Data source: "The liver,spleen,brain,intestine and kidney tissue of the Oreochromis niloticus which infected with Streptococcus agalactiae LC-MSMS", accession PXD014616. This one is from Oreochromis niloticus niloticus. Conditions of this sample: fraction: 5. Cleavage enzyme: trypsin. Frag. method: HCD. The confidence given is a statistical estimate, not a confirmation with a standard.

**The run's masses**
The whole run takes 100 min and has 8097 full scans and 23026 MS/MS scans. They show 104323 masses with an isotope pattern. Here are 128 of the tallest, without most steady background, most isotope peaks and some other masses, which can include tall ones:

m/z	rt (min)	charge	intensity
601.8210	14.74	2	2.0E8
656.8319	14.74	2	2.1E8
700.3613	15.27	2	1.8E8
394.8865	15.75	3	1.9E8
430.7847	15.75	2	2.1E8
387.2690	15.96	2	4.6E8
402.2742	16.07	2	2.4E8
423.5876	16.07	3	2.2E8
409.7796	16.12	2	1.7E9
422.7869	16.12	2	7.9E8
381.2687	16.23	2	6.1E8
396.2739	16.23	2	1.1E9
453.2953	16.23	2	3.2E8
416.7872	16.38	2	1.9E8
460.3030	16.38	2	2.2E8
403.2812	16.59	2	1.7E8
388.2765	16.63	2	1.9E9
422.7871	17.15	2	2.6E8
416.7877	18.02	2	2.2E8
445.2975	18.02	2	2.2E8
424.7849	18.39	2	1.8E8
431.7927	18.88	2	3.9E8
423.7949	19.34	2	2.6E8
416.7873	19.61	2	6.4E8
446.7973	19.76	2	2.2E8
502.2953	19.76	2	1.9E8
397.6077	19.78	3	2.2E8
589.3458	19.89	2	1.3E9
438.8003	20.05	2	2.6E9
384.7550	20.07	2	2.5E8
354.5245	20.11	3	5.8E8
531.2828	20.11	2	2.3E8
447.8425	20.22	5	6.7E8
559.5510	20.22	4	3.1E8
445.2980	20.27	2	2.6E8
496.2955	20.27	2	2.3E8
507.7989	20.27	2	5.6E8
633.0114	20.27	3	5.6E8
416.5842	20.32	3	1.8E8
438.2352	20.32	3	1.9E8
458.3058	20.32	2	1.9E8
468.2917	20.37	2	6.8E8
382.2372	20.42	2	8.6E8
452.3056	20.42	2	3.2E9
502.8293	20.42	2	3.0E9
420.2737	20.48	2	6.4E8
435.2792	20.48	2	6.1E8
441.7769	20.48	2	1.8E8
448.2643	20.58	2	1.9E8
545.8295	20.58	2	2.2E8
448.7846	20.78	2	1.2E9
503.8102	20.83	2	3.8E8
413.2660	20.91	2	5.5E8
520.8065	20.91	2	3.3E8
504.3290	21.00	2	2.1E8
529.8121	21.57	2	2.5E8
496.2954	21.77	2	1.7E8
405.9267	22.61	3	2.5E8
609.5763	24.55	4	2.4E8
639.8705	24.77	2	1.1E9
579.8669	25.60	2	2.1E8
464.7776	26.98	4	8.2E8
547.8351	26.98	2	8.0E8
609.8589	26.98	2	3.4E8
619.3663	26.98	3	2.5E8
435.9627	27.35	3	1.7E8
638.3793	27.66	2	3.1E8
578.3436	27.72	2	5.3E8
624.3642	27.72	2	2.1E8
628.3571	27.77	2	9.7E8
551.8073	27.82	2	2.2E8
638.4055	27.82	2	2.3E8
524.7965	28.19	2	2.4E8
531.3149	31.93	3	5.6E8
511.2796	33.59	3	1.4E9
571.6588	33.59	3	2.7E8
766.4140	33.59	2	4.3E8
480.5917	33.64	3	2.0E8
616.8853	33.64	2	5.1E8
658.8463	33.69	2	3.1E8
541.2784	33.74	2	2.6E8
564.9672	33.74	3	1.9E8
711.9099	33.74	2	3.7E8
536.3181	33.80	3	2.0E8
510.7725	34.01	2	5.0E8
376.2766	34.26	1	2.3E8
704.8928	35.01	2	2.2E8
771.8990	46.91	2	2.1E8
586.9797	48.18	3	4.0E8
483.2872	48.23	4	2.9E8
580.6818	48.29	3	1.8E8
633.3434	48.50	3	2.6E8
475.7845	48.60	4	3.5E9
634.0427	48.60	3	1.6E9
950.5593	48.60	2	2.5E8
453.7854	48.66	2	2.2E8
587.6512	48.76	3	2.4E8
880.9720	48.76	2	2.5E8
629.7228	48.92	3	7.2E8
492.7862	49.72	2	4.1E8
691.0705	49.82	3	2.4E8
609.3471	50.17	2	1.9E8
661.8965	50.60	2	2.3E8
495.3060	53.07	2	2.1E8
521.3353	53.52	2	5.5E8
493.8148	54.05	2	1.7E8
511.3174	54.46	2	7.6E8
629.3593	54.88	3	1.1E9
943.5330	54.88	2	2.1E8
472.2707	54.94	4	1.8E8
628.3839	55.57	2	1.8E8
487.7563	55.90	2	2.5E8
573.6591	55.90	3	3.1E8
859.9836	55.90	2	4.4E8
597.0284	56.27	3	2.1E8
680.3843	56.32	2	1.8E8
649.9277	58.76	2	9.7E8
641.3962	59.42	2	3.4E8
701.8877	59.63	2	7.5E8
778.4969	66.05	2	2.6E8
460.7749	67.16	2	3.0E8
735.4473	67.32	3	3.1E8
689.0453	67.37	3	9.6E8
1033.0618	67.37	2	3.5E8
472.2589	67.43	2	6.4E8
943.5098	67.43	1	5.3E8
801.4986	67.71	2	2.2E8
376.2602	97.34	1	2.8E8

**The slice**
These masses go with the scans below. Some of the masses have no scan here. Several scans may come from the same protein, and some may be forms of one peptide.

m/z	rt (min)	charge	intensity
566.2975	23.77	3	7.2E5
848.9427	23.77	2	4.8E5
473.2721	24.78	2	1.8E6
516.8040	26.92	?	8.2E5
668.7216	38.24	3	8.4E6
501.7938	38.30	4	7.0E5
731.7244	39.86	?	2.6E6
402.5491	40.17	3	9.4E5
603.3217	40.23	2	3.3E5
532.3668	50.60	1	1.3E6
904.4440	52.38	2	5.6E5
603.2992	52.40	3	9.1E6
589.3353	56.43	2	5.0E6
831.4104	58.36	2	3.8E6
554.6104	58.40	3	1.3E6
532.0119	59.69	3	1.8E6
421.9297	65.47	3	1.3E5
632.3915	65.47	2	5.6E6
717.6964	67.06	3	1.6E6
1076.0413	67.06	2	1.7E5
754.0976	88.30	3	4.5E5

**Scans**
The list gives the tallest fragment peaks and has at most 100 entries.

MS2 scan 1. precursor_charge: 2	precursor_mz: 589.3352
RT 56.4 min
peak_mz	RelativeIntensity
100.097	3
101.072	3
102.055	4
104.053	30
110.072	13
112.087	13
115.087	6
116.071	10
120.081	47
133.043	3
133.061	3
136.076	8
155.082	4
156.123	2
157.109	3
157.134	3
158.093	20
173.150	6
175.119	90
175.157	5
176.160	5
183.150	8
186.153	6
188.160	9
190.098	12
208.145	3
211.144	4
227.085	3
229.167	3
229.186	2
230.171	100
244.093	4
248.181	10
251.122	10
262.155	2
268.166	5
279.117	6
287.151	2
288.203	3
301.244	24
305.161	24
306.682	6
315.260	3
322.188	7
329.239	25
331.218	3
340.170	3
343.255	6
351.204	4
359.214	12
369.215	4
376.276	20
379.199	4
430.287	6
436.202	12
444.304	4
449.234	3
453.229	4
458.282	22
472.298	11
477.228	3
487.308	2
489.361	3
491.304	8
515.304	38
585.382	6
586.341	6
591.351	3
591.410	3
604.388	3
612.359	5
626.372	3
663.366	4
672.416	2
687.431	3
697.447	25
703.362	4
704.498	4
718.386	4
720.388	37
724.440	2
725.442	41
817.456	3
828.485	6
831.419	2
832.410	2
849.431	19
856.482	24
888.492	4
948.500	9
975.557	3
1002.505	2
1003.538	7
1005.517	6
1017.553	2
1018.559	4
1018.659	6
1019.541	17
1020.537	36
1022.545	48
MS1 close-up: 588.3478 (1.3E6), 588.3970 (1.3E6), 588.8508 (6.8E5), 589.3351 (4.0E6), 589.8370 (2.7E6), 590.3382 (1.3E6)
Peak annotations: 175.119 is y1, 322.188 is y2, 453.229 is y3, 663.366 is y5, 720.388 is y6, 849.431 is y7, 329.239 is b1, 458.282 is b2, 515.304 is b3, 612.359 is b4, 725.442 is b5, 856.482 is b6, 157.109 is y1-H2O, 158.093 is y1-NH3, 305.161 is y2-NH3, 436.202 is y3-NH3, 703.362 is y6-NH3, 831.419 is y7-H2O, 832.410 is y7-NH3, 301.244 is a1, 430.287 is a2, 487.308 is a3, 697.447 is a5, 828.485 is a6, 155.082 is internal GP, 183.150 is internal PI-CO, 211.144 is internal PI, 251.122 is internal MF-CO, 268.166 is internal GPI, 279.117 is internal MF, 102.055 is imm(E), 104.053 is imm(M), 112.087 is imm(R-NH3), 120.081 is imm(F), 230.171 is tag ion
Possible peptides: {"[TMT6plex]-VEGPIMFR": 0.99}

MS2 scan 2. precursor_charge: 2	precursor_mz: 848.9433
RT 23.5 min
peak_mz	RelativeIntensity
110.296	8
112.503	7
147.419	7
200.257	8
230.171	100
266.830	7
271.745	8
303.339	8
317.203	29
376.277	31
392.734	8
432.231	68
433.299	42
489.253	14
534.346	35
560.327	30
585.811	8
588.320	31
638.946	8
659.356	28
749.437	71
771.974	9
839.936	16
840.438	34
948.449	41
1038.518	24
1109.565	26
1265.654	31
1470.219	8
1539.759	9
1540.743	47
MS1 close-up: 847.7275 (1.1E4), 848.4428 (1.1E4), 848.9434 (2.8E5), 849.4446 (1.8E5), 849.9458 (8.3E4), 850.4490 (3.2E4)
Peak annotations: 376.277 is y1, 433.299 is y2, 534.346 is y3, 749.437 is y5, 1038.518 is y8, 1109.565 is y9, 1265.654 is y11, 317.203 is b1, 432.231 is b2, 489.253 is b3, 588.320 is b4, 659.356 is b5, 948.449 is b8, 560.327 is a4, 839.936 is precursor-H2O 2+, 840.438 is precursor-NH3 2+, 230.171 is tag ion
Possible peptides: {"[TMT6plex]-SDGVASSDSQTGK[TMT6plex]": 0.99}

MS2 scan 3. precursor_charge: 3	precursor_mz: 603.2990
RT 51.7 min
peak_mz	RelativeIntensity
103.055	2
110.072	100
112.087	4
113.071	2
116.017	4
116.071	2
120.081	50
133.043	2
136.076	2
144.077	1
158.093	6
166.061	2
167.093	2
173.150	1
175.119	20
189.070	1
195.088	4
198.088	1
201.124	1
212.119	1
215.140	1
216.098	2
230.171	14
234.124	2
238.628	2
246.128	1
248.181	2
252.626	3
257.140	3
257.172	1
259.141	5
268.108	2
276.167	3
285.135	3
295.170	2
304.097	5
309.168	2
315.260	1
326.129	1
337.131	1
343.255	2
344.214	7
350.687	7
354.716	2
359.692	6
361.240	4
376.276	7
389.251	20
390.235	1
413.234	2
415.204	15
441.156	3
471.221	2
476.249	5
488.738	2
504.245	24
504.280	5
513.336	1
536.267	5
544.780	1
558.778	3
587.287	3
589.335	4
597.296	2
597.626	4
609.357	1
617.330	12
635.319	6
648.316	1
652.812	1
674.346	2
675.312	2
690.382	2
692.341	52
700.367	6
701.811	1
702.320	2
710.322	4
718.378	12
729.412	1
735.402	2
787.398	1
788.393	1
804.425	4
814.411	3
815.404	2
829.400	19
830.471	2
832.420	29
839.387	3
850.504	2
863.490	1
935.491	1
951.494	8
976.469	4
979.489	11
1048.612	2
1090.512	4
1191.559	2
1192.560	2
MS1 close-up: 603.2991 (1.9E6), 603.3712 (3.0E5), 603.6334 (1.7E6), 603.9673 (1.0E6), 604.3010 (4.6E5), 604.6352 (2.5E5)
Peak annotations: 175.119 is y1, 276.167 is y2, 389.251 is y3, 504.280 is y4, 635.319 is y5, 692.341 is y6, 829.400 is y7, 415.204 is y7 2+, 976.469 is y8, 488.738 is y8 2+, 1090.512 is y9, 1191.559 is y10, 344.214 is b1, 504.245 is b2, 617.330 is b3, 718.378 is b4, 832.420 is b5, 979.489 is b6, 558.778 is b7 2+, 587.287 is b8 2+, 652.812 is b9 2+, 710.322 is b10 2+, 158.093 is y1-NH3, 259.141 is y2-NH3, 675.312 is y6-NH3, 700.367 is b4-H2O, 814.411 is b5-H2O, 701.811 is b10-NH3 2+, 476.249 is a2, 589.335 is a3, 690.382 is a4, 804.425 is a5, 951.494 is a6, 597.296 is precursor-H2O 3+, 597.626 is precursor-NH3 3+, 167.093 is internal HG-CO, 189.070 is internal GM, 195.088 is internal HG, 198.088 is internal TN-H2O, 215.140 is internal LT, 216.098 is internal TN, 257.140 is internal FH-CO, 285.135 is internal FH, 304.097 is internal GMD, 326.129 is internal HGM, 441.156 is internal HGMD, 110.072 is imm(H), 112.087 is imm(R-NH3), 120.081 is imm(F), 133.043 is imm(C(cam)), 230.171 is tag ion, 1192.560 is y10 iso1
Possible peptides: {"[TMT6plex]-NC[Carbamidomethyl]LTNFHGMDLTR": 0.99}

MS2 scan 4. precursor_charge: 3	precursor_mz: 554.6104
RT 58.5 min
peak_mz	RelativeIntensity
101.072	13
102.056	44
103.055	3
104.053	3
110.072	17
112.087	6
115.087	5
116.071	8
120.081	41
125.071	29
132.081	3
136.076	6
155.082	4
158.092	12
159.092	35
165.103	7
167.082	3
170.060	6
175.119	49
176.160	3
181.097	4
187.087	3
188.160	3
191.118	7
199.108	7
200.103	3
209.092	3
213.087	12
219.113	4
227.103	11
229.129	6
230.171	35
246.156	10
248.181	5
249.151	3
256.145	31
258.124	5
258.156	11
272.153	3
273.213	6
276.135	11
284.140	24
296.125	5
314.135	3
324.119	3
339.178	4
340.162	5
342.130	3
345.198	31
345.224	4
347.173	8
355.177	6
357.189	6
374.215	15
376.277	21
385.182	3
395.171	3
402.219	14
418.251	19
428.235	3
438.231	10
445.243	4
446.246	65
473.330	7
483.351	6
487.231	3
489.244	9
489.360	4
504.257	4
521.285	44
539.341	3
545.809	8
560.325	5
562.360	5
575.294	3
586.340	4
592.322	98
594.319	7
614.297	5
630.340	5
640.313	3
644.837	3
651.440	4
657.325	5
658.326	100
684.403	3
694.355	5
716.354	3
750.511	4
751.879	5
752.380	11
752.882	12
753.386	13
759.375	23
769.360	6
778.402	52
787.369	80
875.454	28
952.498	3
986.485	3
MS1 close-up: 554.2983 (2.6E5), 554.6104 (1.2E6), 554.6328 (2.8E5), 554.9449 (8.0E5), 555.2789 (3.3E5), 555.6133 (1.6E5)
Peak annotations: 175.119 is y1, 246.156 is y2, 374.215 is y3, 521.285 is y4, 592.322 is y5, 778.402 is y6, 875.454 is y7, 438.231 is y7 2+, 345.198 is b1, 446.246 is b2, 658.326 is b4, 787.369 is b5, 158.092 is y1-NH3, 229.129 is y2-NH3, 357.189 is y3-NH3, 504.257 is y4-NH3, 575.294 is y5-NH3, 986.485 is y8-H2O, 428.235 is b2-H2O, 640.313 is b4-H2O, 769.360 is b5-H2O, 418.251 is a2, 759.375 is a5, 181.097 is internal TP-H2O, 191.118 is internal AF-CO, 199.108 is internal TP, 200.103 is internal QA, 209.092 is internal EP-H2O, 213.087 is internal PD, 219.113 is internal AF, 227.103 is internal EP, 256.145 is internal PW-CO, 258.124 is internal WA, 276.135 is internal FQ, 284.140 is internal PW, 296.125 is internal TPD-H2O, 314.135 is internal TPD, 324.119 is internal PDE-H2O, 342.130 is internal PDE, 347.173 is internal AFQ, 355.177 is internal PWA, 101.072 is imm(Q), 102.056 is imm(E), 112.087 is imm(R-NH3), 120.081 is imm(F), 159.092 is imm(W), 230.171 is tag ion
Possible peptides: {"[TMT6plex]-DTPDEPWAFQAR": 0.99}

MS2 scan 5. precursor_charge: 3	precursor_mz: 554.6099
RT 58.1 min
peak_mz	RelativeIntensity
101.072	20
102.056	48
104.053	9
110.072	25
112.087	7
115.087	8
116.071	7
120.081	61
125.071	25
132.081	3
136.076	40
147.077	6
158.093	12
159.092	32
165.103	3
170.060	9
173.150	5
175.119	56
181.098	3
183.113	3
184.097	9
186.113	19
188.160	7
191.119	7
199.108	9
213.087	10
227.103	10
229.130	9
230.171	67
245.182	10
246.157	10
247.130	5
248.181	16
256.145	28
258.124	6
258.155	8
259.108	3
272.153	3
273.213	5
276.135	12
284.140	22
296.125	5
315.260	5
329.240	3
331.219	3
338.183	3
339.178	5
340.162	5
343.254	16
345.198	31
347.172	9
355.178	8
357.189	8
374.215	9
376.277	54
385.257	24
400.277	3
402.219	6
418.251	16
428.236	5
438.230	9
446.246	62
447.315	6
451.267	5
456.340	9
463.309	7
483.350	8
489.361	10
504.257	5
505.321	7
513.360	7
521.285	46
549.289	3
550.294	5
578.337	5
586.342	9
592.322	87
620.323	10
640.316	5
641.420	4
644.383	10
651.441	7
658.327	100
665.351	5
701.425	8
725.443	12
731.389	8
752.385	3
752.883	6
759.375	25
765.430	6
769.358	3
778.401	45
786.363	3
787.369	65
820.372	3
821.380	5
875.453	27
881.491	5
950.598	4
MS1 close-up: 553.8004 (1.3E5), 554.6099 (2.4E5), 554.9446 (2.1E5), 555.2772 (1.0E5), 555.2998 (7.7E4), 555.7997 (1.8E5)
Same precursor as scan 4 and at about the same time. Shared peaks include scan 4's y1, y2, y3, y4, y5, y6, y7 and y7 2+.
Peak annotations: 175.119 is y1, 246.157 is y2, 374.215 is y3, 521.285 is y4, 592.322 is y5, 778.401 is y6, 875.453 is y7, 438.230 is y7 2+, 345.198 is b1, 446.246 is b2, 658.327 is b4, 787.369 is b5, 158.093 is y1-NH3, 229.130 is y2-NH3, 357.189 is y3-NH3, 504.257 is y4-NH3, 428.236 is b2-H2O, 640.316 is b4-H2O, 769.358 is b5-H2O, 418.251 is a2, 759.375 is a5, 181.098 is internal TP-H2O, 199.108 is internal TP, 213.087 is internal PD, 227.103 is internal EP, 256.145 is internal PW-CO, 258.124 is internal WA, 276.135 is internal FQ, 284.140 is internal PW, 347.172 is internal AFQ, 355.178 is internal PWA, 101.072 is imm(Q), 102.056 is imm(E), 112.087 is imm(R-NH3), 120.081 is imm(F), 159.092 is imm(W), 230.171 is tag ion
Possible peptides: {"[TMT6plex]-DTPDEPWAFQAR": 0.99}

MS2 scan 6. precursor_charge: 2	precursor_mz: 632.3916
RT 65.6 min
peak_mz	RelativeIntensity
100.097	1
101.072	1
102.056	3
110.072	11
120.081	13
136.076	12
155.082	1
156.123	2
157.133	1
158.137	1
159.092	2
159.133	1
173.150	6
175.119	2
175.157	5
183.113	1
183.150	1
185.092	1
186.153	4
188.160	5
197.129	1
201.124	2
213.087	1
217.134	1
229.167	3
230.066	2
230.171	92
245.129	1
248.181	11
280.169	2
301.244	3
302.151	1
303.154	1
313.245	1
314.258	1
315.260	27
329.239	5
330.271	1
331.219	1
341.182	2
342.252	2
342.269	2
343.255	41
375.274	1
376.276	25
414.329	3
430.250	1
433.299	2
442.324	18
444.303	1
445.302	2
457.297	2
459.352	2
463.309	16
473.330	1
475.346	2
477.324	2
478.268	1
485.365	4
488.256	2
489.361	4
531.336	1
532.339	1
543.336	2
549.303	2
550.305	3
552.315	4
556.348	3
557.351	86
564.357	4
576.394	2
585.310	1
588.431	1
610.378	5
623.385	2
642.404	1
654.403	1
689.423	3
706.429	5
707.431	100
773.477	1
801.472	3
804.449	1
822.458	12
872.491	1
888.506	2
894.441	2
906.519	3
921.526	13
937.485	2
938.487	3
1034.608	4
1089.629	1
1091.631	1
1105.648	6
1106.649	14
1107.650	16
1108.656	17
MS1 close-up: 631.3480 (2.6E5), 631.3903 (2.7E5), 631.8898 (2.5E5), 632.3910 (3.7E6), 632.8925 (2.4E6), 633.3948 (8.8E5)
Peak annotations: 376.276 is y1, 463.309 is y2, 610.378 is y3, 707.431 is y4, 822.458 is y5, 921.526 is y6, 343.255 is b1, 442.324 is b2, 557.351 is b3, 654.403 is b4, 801.472 is b5, 888.506 is b6, 445.302 is y2-H2O, 689.423 is y4-H2O, 804.449 is y5-H2O, 315.260 is a1, 414.329 is a2, 773.477 is a5, 623.385 is precursor-H2O 2+, 185.092 is internal DP-CO, 213.087 is internal DP, 217.134 is internal PF-CO, 245.129 is internal PF, 120.081 is imm(F), 230.171 is tag ion
Possible peptides: {"[TMT6plex]-IVDPFSK[TMT6plex]": 0.99}

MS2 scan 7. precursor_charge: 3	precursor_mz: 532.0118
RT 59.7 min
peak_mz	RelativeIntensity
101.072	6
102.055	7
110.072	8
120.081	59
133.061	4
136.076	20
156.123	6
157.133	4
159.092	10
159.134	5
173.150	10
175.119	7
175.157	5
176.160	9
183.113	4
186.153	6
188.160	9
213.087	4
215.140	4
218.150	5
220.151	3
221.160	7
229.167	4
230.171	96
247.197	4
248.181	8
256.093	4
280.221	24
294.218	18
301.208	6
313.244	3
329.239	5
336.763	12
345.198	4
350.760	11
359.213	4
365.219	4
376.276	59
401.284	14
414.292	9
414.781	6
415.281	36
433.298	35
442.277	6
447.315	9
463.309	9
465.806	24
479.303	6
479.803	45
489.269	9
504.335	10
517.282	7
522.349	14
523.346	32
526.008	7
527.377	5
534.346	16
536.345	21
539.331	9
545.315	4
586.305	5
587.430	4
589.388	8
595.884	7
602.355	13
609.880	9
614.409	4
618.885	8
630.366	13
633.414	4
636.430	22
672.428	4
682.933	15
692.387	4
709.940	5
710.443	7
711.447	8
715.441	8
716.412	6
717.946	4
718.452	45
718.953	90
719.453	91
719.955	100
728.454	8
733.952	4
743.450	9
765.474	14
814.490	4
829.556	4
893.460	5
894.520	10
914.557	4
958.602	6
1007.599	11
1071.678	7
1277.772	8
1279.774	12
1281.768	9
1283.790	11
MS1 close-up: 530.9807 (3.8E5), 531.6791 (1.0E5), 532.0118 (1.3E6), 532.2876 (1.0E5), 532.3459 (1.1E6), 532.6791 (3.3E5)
Peak annotations: 376.276 is y1, 523.346 is y2, 636.430 is y3, 765.474 is y4, 894.520 is y5, 1007.599 is y6, 587.430 is b1, 294.218 is b1 2+, 350.760 is b2 2+, 829.556 is b3, 415.281 is b3 2+, 958.602 is b4, 479.803 is b4 2+, 1071.678 is b5, 536.345 is b5 2+, 609.880 is b6 2+, 526.008 is precursor-H2O 3+, 102.055 is imm(E), 120.081 is imm(F), 230.171 is tag ion
Possible peptides: {"[TMT6plex]-K[TMT6plex]IEELFK[TMT6plex]": 0.55, "[TMT6plex]-K[TMT6plex]IEEIFK[TMT6plex]": 0.40}
Leucine and isoleucine cannot be told apart here.

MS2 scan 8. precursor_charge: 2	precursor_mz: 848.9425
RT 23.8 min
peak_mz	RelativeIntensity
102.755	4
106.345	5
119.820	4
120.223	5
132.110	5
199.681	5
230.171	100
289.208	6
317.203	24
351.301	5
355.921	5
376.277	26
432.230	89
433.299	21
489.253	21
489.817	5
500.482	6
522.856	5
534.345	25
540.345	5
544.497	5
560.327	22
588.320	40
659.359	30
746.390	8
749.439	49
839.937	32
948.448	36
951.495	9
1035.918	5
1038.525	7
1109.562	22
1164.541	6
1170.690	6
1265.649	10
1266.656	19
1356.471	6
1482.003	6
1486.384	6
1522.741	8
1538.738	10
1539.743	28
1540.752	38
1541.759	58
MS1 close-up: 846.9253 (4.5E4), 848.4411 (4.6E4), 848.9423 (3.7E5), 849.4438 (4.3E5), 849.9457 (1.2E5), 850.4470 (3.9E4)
Same precursor as scan 2 and at about the same time. Recurring here: scan 2's b8, y1, y2, y3, y5, y8, y9 and y11.
Peak annotations: 376.277 is y1, 433.299 is y2, 534.345 is y3, 749.439 is y5, 951.495 is y7, 1038.525 is y8, 1109.562 is y9, 1265.649 is y11, 317.203 is b1, 432.230 is b2, 489.253 is b3, 588.320 is b4, 659.359 is b5, 746.390 is b6, 948.448 is b8, 289.208 is a1, 560.327 is a4, 839.937 is precursor-H2O 2+, 230.171 is tag ion
Possible peptides: {"[TMT6plex]-SDGVASSDSQTGK[TMT6plex]": 0.99}

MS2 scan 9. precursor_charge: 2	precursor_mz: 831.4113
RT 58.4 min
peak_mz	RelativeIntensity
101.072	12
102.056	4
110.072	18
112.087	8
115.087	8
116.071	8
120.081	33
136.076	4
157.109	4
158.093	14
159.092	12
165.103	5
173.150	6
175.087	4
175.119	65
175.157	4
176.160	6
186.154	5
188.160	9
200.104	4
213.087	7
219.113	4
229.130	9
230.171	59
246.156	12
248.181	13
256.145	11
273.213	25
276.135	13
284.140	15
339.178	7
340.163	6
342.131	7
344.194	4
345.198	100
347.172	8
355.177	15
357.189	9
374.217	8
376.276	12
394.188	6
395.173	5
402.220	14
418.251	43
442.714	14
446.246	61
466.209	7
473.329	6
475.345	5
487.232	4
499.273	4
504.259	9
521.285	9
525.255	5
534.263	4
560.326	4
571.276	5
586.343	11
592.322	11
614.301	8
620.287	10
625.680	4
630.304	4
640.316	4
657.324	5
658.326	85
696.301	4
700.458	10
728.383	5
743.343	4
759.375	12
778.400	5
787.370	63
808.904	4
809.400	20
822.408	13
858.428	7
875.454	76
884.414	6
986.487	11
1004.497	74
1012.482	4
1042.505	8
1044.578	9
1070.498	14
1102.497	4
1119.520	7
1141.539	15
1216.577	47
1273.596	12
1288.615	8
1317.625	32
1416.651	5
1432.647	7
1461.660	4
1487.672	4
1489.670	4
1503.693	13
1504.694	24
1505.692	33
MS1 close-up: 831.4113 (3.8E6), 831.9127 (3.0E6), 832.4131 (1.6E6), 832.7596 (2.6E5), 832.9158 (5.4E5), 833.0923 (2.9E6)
The same neutral mass as scan 5, at another charge and at about the same time. The peaks in common include that scan's b5, y1, y2, y3, y4, y5, y6 and y7.
Peak annotations: 175.119 is y1, 246.156 is y2, 374.217 is y3, 521.285 is y4, 592.322 is y5, 778.400 is y6, 875.454 is y7, 1004.497 is y8, 1119.520 is y9, 1216.577 is y10, 1317.625 is y11, 345.198 is b1, 446.246 is b2, 658.326 is b4, 787.370 is b5, 884.414 is b6, 1070.498 is b7, 1141.539 is b8, 1288.615 is b9, 157.109 is y1-H2O, 158.093 is y1-NH3, 229.130 is y2-NH3, 357.189 is y3-NH3, 504.259 is y4-NH3, 858.428 is y7-NH3, 986.487 is y8-H2O, 1102.497 is y9-NH3, 640.316 is b4-H2O, 418.251 is a2, 759.375 is a5, 1042.505 is a7, 822.408 is precursor-H2O 2+, 200.104 is internal QA, 213.087 is internal PD, 219.113 is internal AF, 256.145 is internal PW-CO, 276.135 is internal FQ, 284.140 is internal PW, 342.131 is internal PDE, 347.172 is internal AFQ, 355.177 is internal PWA, 630.304 is internal PWAFQ, 696.301 is internal PDEPWA, 101.072 is imm(Q), 102.056 is imm(E), 112.087 is imm(R-NH3), 120.081 is imm(F), 159.092 is imm(W), 230.171 is tag ion
Possible peptides: {"[TMT6plex]-DTPDEPWAFQAR": 0.99}

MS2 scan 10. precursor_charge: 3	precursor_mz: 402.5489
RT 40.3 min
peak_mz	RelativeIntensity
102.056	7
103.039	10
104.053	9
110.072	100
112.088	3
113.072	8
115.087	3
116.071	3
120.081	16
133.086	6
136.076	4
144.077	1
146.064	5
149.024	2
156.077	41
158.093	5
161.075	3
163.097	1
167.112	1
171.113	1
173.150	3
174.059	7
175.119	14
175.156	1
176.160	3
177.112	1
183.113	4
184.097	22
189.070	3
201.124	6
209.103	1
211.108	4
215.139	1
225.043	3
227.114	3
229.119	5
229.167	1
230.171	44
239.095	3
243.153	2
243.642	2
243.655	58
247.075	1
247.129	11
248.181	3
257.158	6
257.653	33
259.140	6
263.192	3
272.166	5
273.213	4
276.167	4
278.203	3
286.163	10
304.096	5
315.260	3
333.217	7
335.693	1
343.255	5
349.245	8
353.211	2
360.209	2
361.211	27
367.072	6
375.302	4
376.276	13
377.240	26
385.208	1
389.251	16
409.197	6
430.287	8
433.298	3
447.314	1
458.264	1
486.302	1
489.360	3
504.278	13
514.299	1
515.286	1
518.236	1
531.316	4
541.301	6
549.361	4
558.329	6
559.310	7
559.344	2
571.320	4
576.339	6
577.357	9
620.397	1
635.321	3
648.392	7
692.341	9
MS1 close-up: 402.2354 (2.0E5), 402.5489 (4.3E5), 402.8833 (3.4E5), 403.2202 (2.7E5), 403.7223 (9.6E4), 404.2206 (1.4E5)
Compared with scan 3, the neutral mass is about 602.25 Da lighter. Recurring here: scan 3's y1, y2, y3, y4, y5 and y6. Moved by the same mass, divided by the ion's charge: scan 3's b6 to 377.240 (b1 here), b7 2+ to 257.653 (b2 2+ here), b8 2+ to 286.163 (b3 2+ here), b10 2+ to 409.197 (b5 2+ here).
Peak annotations: 175.119 is y1, 276.167 is y2, 389.251 is y3, 504.278 is y4, 635.321 is y5, 692.341 is y6, 377.240 is b1, 514.299 is b2, 257.653 is b2 2+, 571.320 is b3, 286.163 is b3 2+, 409.197 is b5 2+, 158.093 is y1-NH3, 259.140 is y2-NH3, 349.245 is a1, 486.302 is a2, 304.096 is internal GMD, 104.053 is imm(M), 110.072 is imm(H), 112.088 is imm(R-NH3), 120.081 is imm(F), 230.171 is tag ion
Possible peptides: {"[TMT6plex]-FHGMDLTR": 0.99}

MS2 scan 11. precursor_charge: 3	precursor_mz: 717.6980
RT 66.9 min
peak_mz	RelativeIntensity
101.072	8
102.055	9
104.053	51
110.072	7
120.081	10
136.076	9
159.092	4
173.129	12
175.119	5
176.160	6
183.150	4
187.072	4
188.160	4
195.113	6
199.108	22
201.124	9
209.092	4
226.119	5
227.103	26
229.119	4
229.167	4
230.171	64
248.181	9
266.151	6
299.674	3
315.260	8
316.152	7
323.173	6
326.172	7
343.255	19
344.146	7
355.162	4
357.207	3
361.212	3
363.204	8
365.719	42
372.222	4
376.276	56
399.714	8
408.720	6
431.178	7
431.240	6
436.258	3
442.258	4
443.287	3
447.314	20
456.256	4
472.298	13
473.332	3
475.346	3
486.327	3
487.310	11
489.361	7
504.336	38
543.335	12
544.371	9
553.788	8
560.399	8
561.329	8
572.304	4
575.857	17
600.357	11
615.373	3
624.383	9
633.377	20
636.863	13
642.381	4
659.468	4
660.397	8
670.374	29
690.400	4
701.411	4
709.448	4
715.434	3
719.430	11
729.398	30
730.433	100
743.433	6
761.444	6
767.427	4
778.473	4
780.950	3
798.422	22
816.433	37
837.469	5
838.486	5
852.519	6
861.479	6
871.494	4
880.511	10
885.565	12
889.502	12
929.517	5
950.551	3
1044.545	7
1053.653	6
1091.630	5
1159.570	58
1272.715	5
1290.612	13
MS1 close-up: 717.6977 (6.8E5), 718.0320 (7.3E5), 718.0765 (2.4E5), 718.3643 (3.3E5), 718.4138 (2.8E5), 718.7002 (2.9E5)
Peak annotations: 376.276 is y1, 504.336 is y2, 633.377 is y3, 730.433 is y4, 365.719 is y4 2+, 861.479 is y5, 431.240 is y5 2+, 343.255 is b1, 472.298 is b2, 543.335 is b3, 600.357 is b4, 729.398 is b5, 816.433 is b6, 929.517 is b7, 1044.545 is b8, 1159.570 is b9, 1290.612 is b10, 486.327 is y2-H2O, 487.310 is y2-NH3, 615.373 is y3-H2O, 357.207 is y4-NH3 2+, 798.422 is b6-H2O, 315.260 is a1, 173.129 is internal SI-CO, 187.072 is internal GE, 199.108 is internal PE-CO, 201.124 is internal SI, 209.092 is internal PE-H2O, 227.103 is internal PE, 229.119 is internal ID, 316.152 is internal SID, 344.146 is internal IDD, 355.162 is internal PEQ, 431.178 is internal SIDD, 101.072 is imm(Q), 102.055 is imm(E), 104.053 is imm(M), 230.171 is tag ion
Possible peptides: {"[TMT6plex]-LEAGESIDDMMPEQK[TMT6plex]": 0.99}

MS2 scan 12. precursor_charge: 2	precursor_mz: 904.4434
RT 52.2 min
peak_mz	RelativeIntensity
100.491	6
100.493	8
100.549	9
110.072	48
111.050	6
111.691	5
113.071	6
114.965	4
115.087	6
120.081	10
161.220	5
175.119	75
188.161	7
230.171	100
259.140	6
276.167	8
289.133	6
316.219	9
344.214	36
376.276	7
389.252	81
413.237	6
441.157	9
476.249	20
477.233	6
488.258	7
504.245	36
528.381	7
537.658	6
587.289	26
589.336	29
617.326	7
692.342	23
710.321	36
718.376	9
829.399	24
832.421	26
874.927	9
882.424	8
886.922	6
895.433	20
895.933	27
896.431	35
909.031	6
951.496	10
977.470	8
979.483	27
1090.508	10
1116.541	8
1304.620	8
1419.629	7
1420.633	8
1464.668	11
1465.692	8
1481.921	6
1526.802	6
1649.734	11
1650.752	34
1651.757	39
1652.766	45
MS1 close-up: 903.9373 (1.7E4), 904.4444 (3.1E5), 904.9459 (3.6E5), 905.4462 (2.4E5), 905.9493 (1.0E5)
The same neutral mass as scan 3, in a different charge state. The peaks in common include that scan's b8 2+, b10 2+, y1, y2, y3, y6, y7 and y9.
Peak annotations: 175.119 is y1, 276.167 is y2, 389.252 is y3, 692.342 is y6, 829.399 is y7, 1090.508 is y9, 1464.668 is y12, 344.214 is b1, 504.245 is b2, 617.326 is b3, 718.376 is b4, 832.421 is b5, 979.483 is b6, 1116.541 is b7, 587.289 is b8 2+, 1304.620 is b9, 1419.629 is b10, 710.321 is b10 2+, 259.140 is y2-NH3, 316.219 is a1, 476.249 is a2, 589.336 is a3, 951.496 is a6, 895.433 is precursor-H2O 2+, 895.933 is precursor-NH3 2+, 441.157 is internal HGMD, 110.072 is imm(H), 120.081 is imm(F), 230.171 is tag ion, 896.431 is precursor-NH3 2+ iso1, 1420.633 is b10 iso1
Possible peptides: {"[TMT6plex]-NC[Carbamidomethyl]LTNFHGMDLTR": 0.99}

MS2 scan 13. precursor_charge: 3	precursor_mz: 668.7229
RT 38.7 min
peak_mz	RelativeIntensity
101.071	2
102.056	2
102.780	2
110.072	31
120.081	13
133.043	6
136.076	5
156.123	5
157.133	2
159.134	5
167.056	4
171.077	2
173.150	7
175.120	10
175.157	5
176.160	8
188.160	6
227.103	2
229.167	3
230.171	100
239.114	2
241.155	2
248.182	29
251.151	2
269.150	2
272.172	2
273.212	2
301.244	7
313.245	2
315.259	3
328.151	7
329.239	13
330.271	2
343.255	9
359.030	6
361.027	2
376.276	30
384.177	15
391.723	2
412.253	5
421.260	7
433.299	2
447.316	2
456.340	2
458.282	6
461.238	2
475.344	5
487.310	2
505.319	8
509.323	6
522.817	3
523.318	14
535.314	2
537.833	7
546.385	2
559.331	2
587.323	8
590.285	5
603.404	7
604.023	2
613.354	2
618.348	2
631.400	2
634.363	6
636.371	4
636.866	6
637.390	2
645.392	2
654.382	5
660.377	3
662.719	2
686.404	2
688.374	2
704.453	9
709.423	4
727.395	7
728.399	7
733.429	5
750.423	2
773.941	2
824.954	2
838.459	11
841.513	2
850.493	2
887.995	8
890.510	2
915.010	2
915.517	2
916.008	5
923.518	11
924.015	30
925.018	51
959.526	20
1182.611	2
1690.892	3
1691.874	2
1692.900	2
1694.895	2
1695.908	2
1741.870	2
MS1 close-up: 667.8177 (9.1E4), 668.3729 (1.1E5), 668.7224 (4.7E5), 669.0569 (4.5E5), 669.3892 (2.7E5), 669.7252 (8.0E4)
Peak annotations: 376.276 is y1, 505.319 is y2, 634.363 is y3, 733.429 is y4, 959.526 is y6, 709.423 is y8 2+, 773.941 is y9 2+, 838.459 is y10 2+, 329.239 is b1, 458.282 is b2, 587.323 is b3, 688.374 is b4, 523.318 is b5 2+, 636.371 is b7 2+, 750.423 is b9 2+, 487.310 is y2-H2O, 301.244 is a1, 559.331 is a3, 660.377 is a4, 662.719 is precursor-H2O 3+, 102.056 is imm(E), 230.171 is tag ion
Possible peptides: {"[TMT6plex]-VEETK[TMT6plex]PEVEEK[TMT6plex]": 0.99}

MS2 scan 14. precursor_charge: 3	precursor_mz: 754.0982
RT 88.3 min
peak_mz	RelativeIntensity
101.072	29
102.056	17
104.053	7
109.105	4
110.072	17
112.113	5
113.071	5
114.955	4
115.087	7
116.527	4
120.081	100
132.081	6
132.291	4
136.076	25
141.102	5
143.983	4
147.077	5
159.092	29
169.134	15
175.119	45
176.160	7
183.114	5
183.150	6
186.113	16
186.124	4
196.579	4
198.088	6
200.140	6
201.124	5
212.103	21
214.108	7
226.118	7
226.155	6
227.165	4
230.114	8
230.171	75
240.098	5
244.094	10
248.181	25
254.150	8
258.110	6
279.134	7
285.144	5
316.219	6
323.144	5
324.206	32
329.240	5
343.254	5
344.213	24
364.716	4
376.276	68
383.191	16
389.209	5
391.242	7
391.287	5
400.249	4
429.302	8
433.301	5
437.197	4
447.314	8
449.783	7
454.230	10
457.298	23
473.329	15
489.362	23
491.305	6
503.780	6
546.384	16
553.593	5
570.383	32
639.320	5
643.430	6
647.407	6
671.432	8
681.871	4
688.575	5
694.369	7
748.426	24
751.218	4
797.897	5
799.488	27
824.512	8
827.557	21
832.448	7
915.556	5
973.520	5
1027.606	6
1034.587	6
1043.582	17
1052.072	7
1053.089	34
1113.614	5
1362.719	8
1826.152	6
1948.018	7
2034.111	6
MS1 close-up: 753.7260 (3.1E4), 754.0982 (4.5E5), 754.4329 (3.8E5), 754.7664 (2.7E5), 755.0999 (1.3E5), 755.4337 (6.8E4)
Peak annotations: 175.119 is y1, 647.407 is y3, 324.206 is y3 2+, 503.780 is y6 2+, 1362.719 is y9, 681.871 is y9 2+, 344.213 is b1, 457.298 is b2, 570.383 is b3, 671.432 is b4, 799.488 is b5, 1027.606 is b7, 1043.582 is b14 2+, 1034.587 is b14-H2O 2+, 316.219 is a1, 429.302 is a2, 748.426 is precursor-NH3 3+, 101.072 is imm(Q), 102.056 is imm(E), 104.053 is imm(M), 230.171 is tag ion
Possible peptides: {"[TMT6plex]-NILTQVEQVLMDK[TMT6plex]DR": 0.99}

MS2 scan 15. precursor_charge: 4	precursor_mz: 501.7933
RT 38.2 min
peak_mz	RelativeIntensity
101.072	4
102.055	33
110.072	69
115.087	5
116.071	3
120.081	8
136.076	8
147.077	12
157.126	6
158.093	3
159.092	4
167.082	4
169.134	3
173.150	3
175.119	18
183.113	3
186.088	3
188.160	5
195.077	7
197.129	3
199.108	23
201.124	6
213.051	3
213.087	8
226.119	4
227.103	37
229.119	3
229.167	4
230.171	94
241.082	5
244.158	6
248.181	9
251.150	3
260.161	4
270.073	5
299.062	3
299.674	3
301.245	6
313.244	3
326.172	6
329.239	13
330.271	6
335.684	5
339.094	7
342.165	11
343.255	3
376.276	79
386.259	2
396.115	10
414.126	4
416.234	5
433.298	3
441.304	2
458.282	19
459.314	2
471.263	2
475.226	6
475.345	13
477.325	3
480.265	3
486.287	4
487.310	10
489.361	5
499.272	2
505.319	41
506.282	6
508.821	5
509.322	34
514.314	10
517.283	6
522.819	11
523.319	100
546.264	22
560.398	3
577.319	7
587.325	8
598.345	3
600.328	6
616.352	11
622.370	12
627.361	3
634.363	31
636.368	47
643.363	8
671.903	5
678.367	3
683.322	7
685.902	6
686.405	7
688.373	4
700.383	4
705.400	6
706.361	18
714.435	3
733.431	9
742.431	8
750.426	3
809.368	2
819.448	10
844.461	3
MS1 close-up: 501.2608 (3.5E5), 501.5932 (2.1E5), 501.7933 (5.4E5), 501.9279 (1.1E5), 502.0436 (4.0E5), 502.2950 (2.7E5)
Same neutral mass as scan 13, at another charge and at about the same time. Recurring here: scan 13's b4, b5 2+, b7 2+, b9 2+, y1, y2, y3 and y4.
Peak annotations: 376.276 is y1, 505.319 is y2, 634.363 is y3, 733.431 is y4, 480.265 is y6 2+, 329.239 is b1, 458.282 is b2, 587.325 is b3, 688.373 is b4, 523.319 is b5 2+, 636.368 is b7 2+, 685.902 is b8 2+, 750.426 is b9 2+, 487.310 is y2-H2O, 244.158 is y2-H2O 2+, 616.352 is y3-H2O, 844.461 is y5-H2O, 471.263 is y6-H2O 2+, 514.314 is b5-H2O 2+, 627.361 is b7-H2O 2+, 301.245 is a1, 326.172 is internal PEV, 102.055 is imm(E), 230.171 is tag ion, 686.405 is b8 2+ iso1
Possible peptides: {"[TMT6plex]-VEETK[TMT6plex]PEVEEK[TMT6plex]": 0.99}

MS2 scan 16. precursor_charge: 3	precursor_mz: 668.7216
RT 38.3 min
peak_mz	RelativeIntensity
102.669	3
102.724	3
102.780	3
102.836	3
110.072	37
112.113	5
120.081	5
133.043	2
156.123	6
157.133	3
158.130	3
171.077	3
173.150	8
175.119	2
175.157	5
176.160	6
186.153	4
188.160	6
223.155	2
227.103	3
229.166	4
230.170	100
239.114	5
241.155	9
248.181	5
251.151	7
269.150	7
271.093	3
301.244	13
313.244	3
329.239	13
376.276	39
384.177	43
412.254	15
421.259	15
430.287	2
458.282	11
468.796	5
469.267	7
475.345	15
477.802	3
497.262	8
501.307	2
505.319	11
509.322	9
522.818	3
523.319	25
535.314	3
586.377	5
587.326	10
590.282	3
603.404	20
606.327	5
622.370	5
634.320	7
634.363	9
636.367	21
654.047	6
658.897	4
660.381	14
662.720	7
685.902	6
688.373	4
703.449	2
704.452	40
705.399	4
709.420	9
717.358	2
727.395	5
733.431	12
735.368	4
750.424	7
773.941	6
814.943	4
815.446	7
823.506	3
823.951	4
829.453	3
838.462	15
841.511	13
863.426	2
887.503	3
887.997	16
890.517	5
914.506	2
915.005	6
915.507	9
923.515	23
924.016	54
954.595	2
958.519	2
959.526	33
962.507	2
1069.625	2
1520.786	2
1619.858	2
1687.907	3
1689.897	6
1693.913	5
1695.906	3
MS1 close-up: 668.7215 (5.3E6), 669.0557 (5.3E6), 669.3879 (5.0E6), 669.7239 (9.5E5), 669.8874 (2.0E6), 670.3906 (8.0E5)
The same neutral mass as scan 15, at another charge and at about the same time. Shared peaks include scan 15's b5 2+, b7 2+, b8 2+, b9 2+, y1, y2, y3 and y4.
Peak annotations: 376.276 is y1, 505.319 is y2, 634.363 is y3, 733.431 is y4, 959.526 is y6, 658.897 is y7 2+, 709.420 is y8 2+, 773.941 is y9 2+, 838.462 is y10 2+, 329.239 is b1, 458.282 is b2, 587.326 is b3, 688.373 is b4, 523.319 is b5 2+, 636.367 is b7 2+, 685.902 is b8 2+, 750.424 is b9 2+, 814.943 is b10 2+, 829.453 is y10-H2O 2+, 301.244 is a1, 430.287 is a2, 660.381 is a4, 662.720 is precursor-H2O 3+, 230.170 is tag ion, 815.446 is b10 2+ iso1
Possible peptides: {"[TMT6plex]-VEETK[TMT6plex]PEVEEK[TMT6plex]": 0.99}

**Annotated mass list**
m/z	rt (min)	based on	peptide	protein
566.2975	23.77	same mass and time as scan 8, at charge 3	[TMT6plex]-SDGVASSDSQTGK[TMT6plex]	G3BP2
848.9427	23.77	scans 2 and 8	[TMT6plex]-SDGVASSDSQTGK[TMT6plex]	G3BP2
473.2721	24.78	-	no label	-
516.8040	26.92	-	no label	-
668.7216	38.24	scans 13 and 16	[TMT6plex]-VEETK[TMT6plex]PEVEEK[TMT6plex]	G3BP2
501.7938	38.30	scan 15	[TMT6plex]-VEETK[TMT6plex]PEVEEK[TMT6plex]	G3BP2
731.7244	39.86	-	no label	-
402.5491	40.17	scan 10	[TMT6plex]-FHGMDLTR	RPS3A
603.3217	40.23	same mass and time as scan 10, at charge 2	[TMT6plex]-FHGMDLTR	RPS3A
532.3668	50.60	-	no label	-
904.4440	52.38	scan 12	[TMT6plex]-NC[Carbamidomethyl]LTNFHGMDLTR	RPS3A
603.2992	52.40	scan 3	[TMT6plex]-NC[Carbamidomethyl]LTNFHGMDLTR	RPS3A
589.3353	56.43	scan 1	[TMT6plex]-VEGPIMFR	G3BP2
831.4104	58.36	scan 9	[TMT6plex]-DTPDEPWAFQAR	SND1
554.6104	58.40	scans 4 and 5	[TMT6plex]-DTPDEPWAFQAR	SND1
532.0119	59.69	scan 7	[TMT6plex]-K[TMT6plex]IEELFK[TMT6plex] (I or L uncertain)	CKB
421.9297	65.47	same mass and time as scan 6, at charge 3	[TMT6plex]-IVDPFSK[TMT6plex]	RPS3A
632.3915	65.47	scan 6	[TMT6plex]-IVDPFSK[TMT6plex]	RPS3A
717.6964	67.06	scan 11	[TMT6plex]-LEAGESIDDMMPEQK[TMT6plex]	CKB
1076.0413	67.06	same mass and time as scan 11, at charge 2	[TMT6plex]-LEAGESIDDMMPEQK[TMT6plex]	CKB
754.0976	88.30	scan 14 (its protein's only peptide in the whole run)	[TMT6plex]-NILTQVEQVLMDK[TMT6plex]DR	AATF (rests on one peptide)

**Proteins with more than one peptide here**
- Scans 1, 2, 8, 13, 15 and 16: 3 peptides of G3BP stress granule assembly factor 2b (G3BP2, A0A669B1X8). These scans cover residues 207-217, 311-323 and 416-423 of its 531 residues.
- Scans 3, 6, 10 and 12: 3 peptides of Small ribosomal subunit protein eS1 (RPS3A, I3JUT9). These scans cover residues 21-27 and 95-107 of its 266 residues.
- Scans 7 and 11: 2 peptides of creatine kinase (CKB, A0A669CQJ5). These scans cover residues 287-293 and 395-409 of its 409 residues.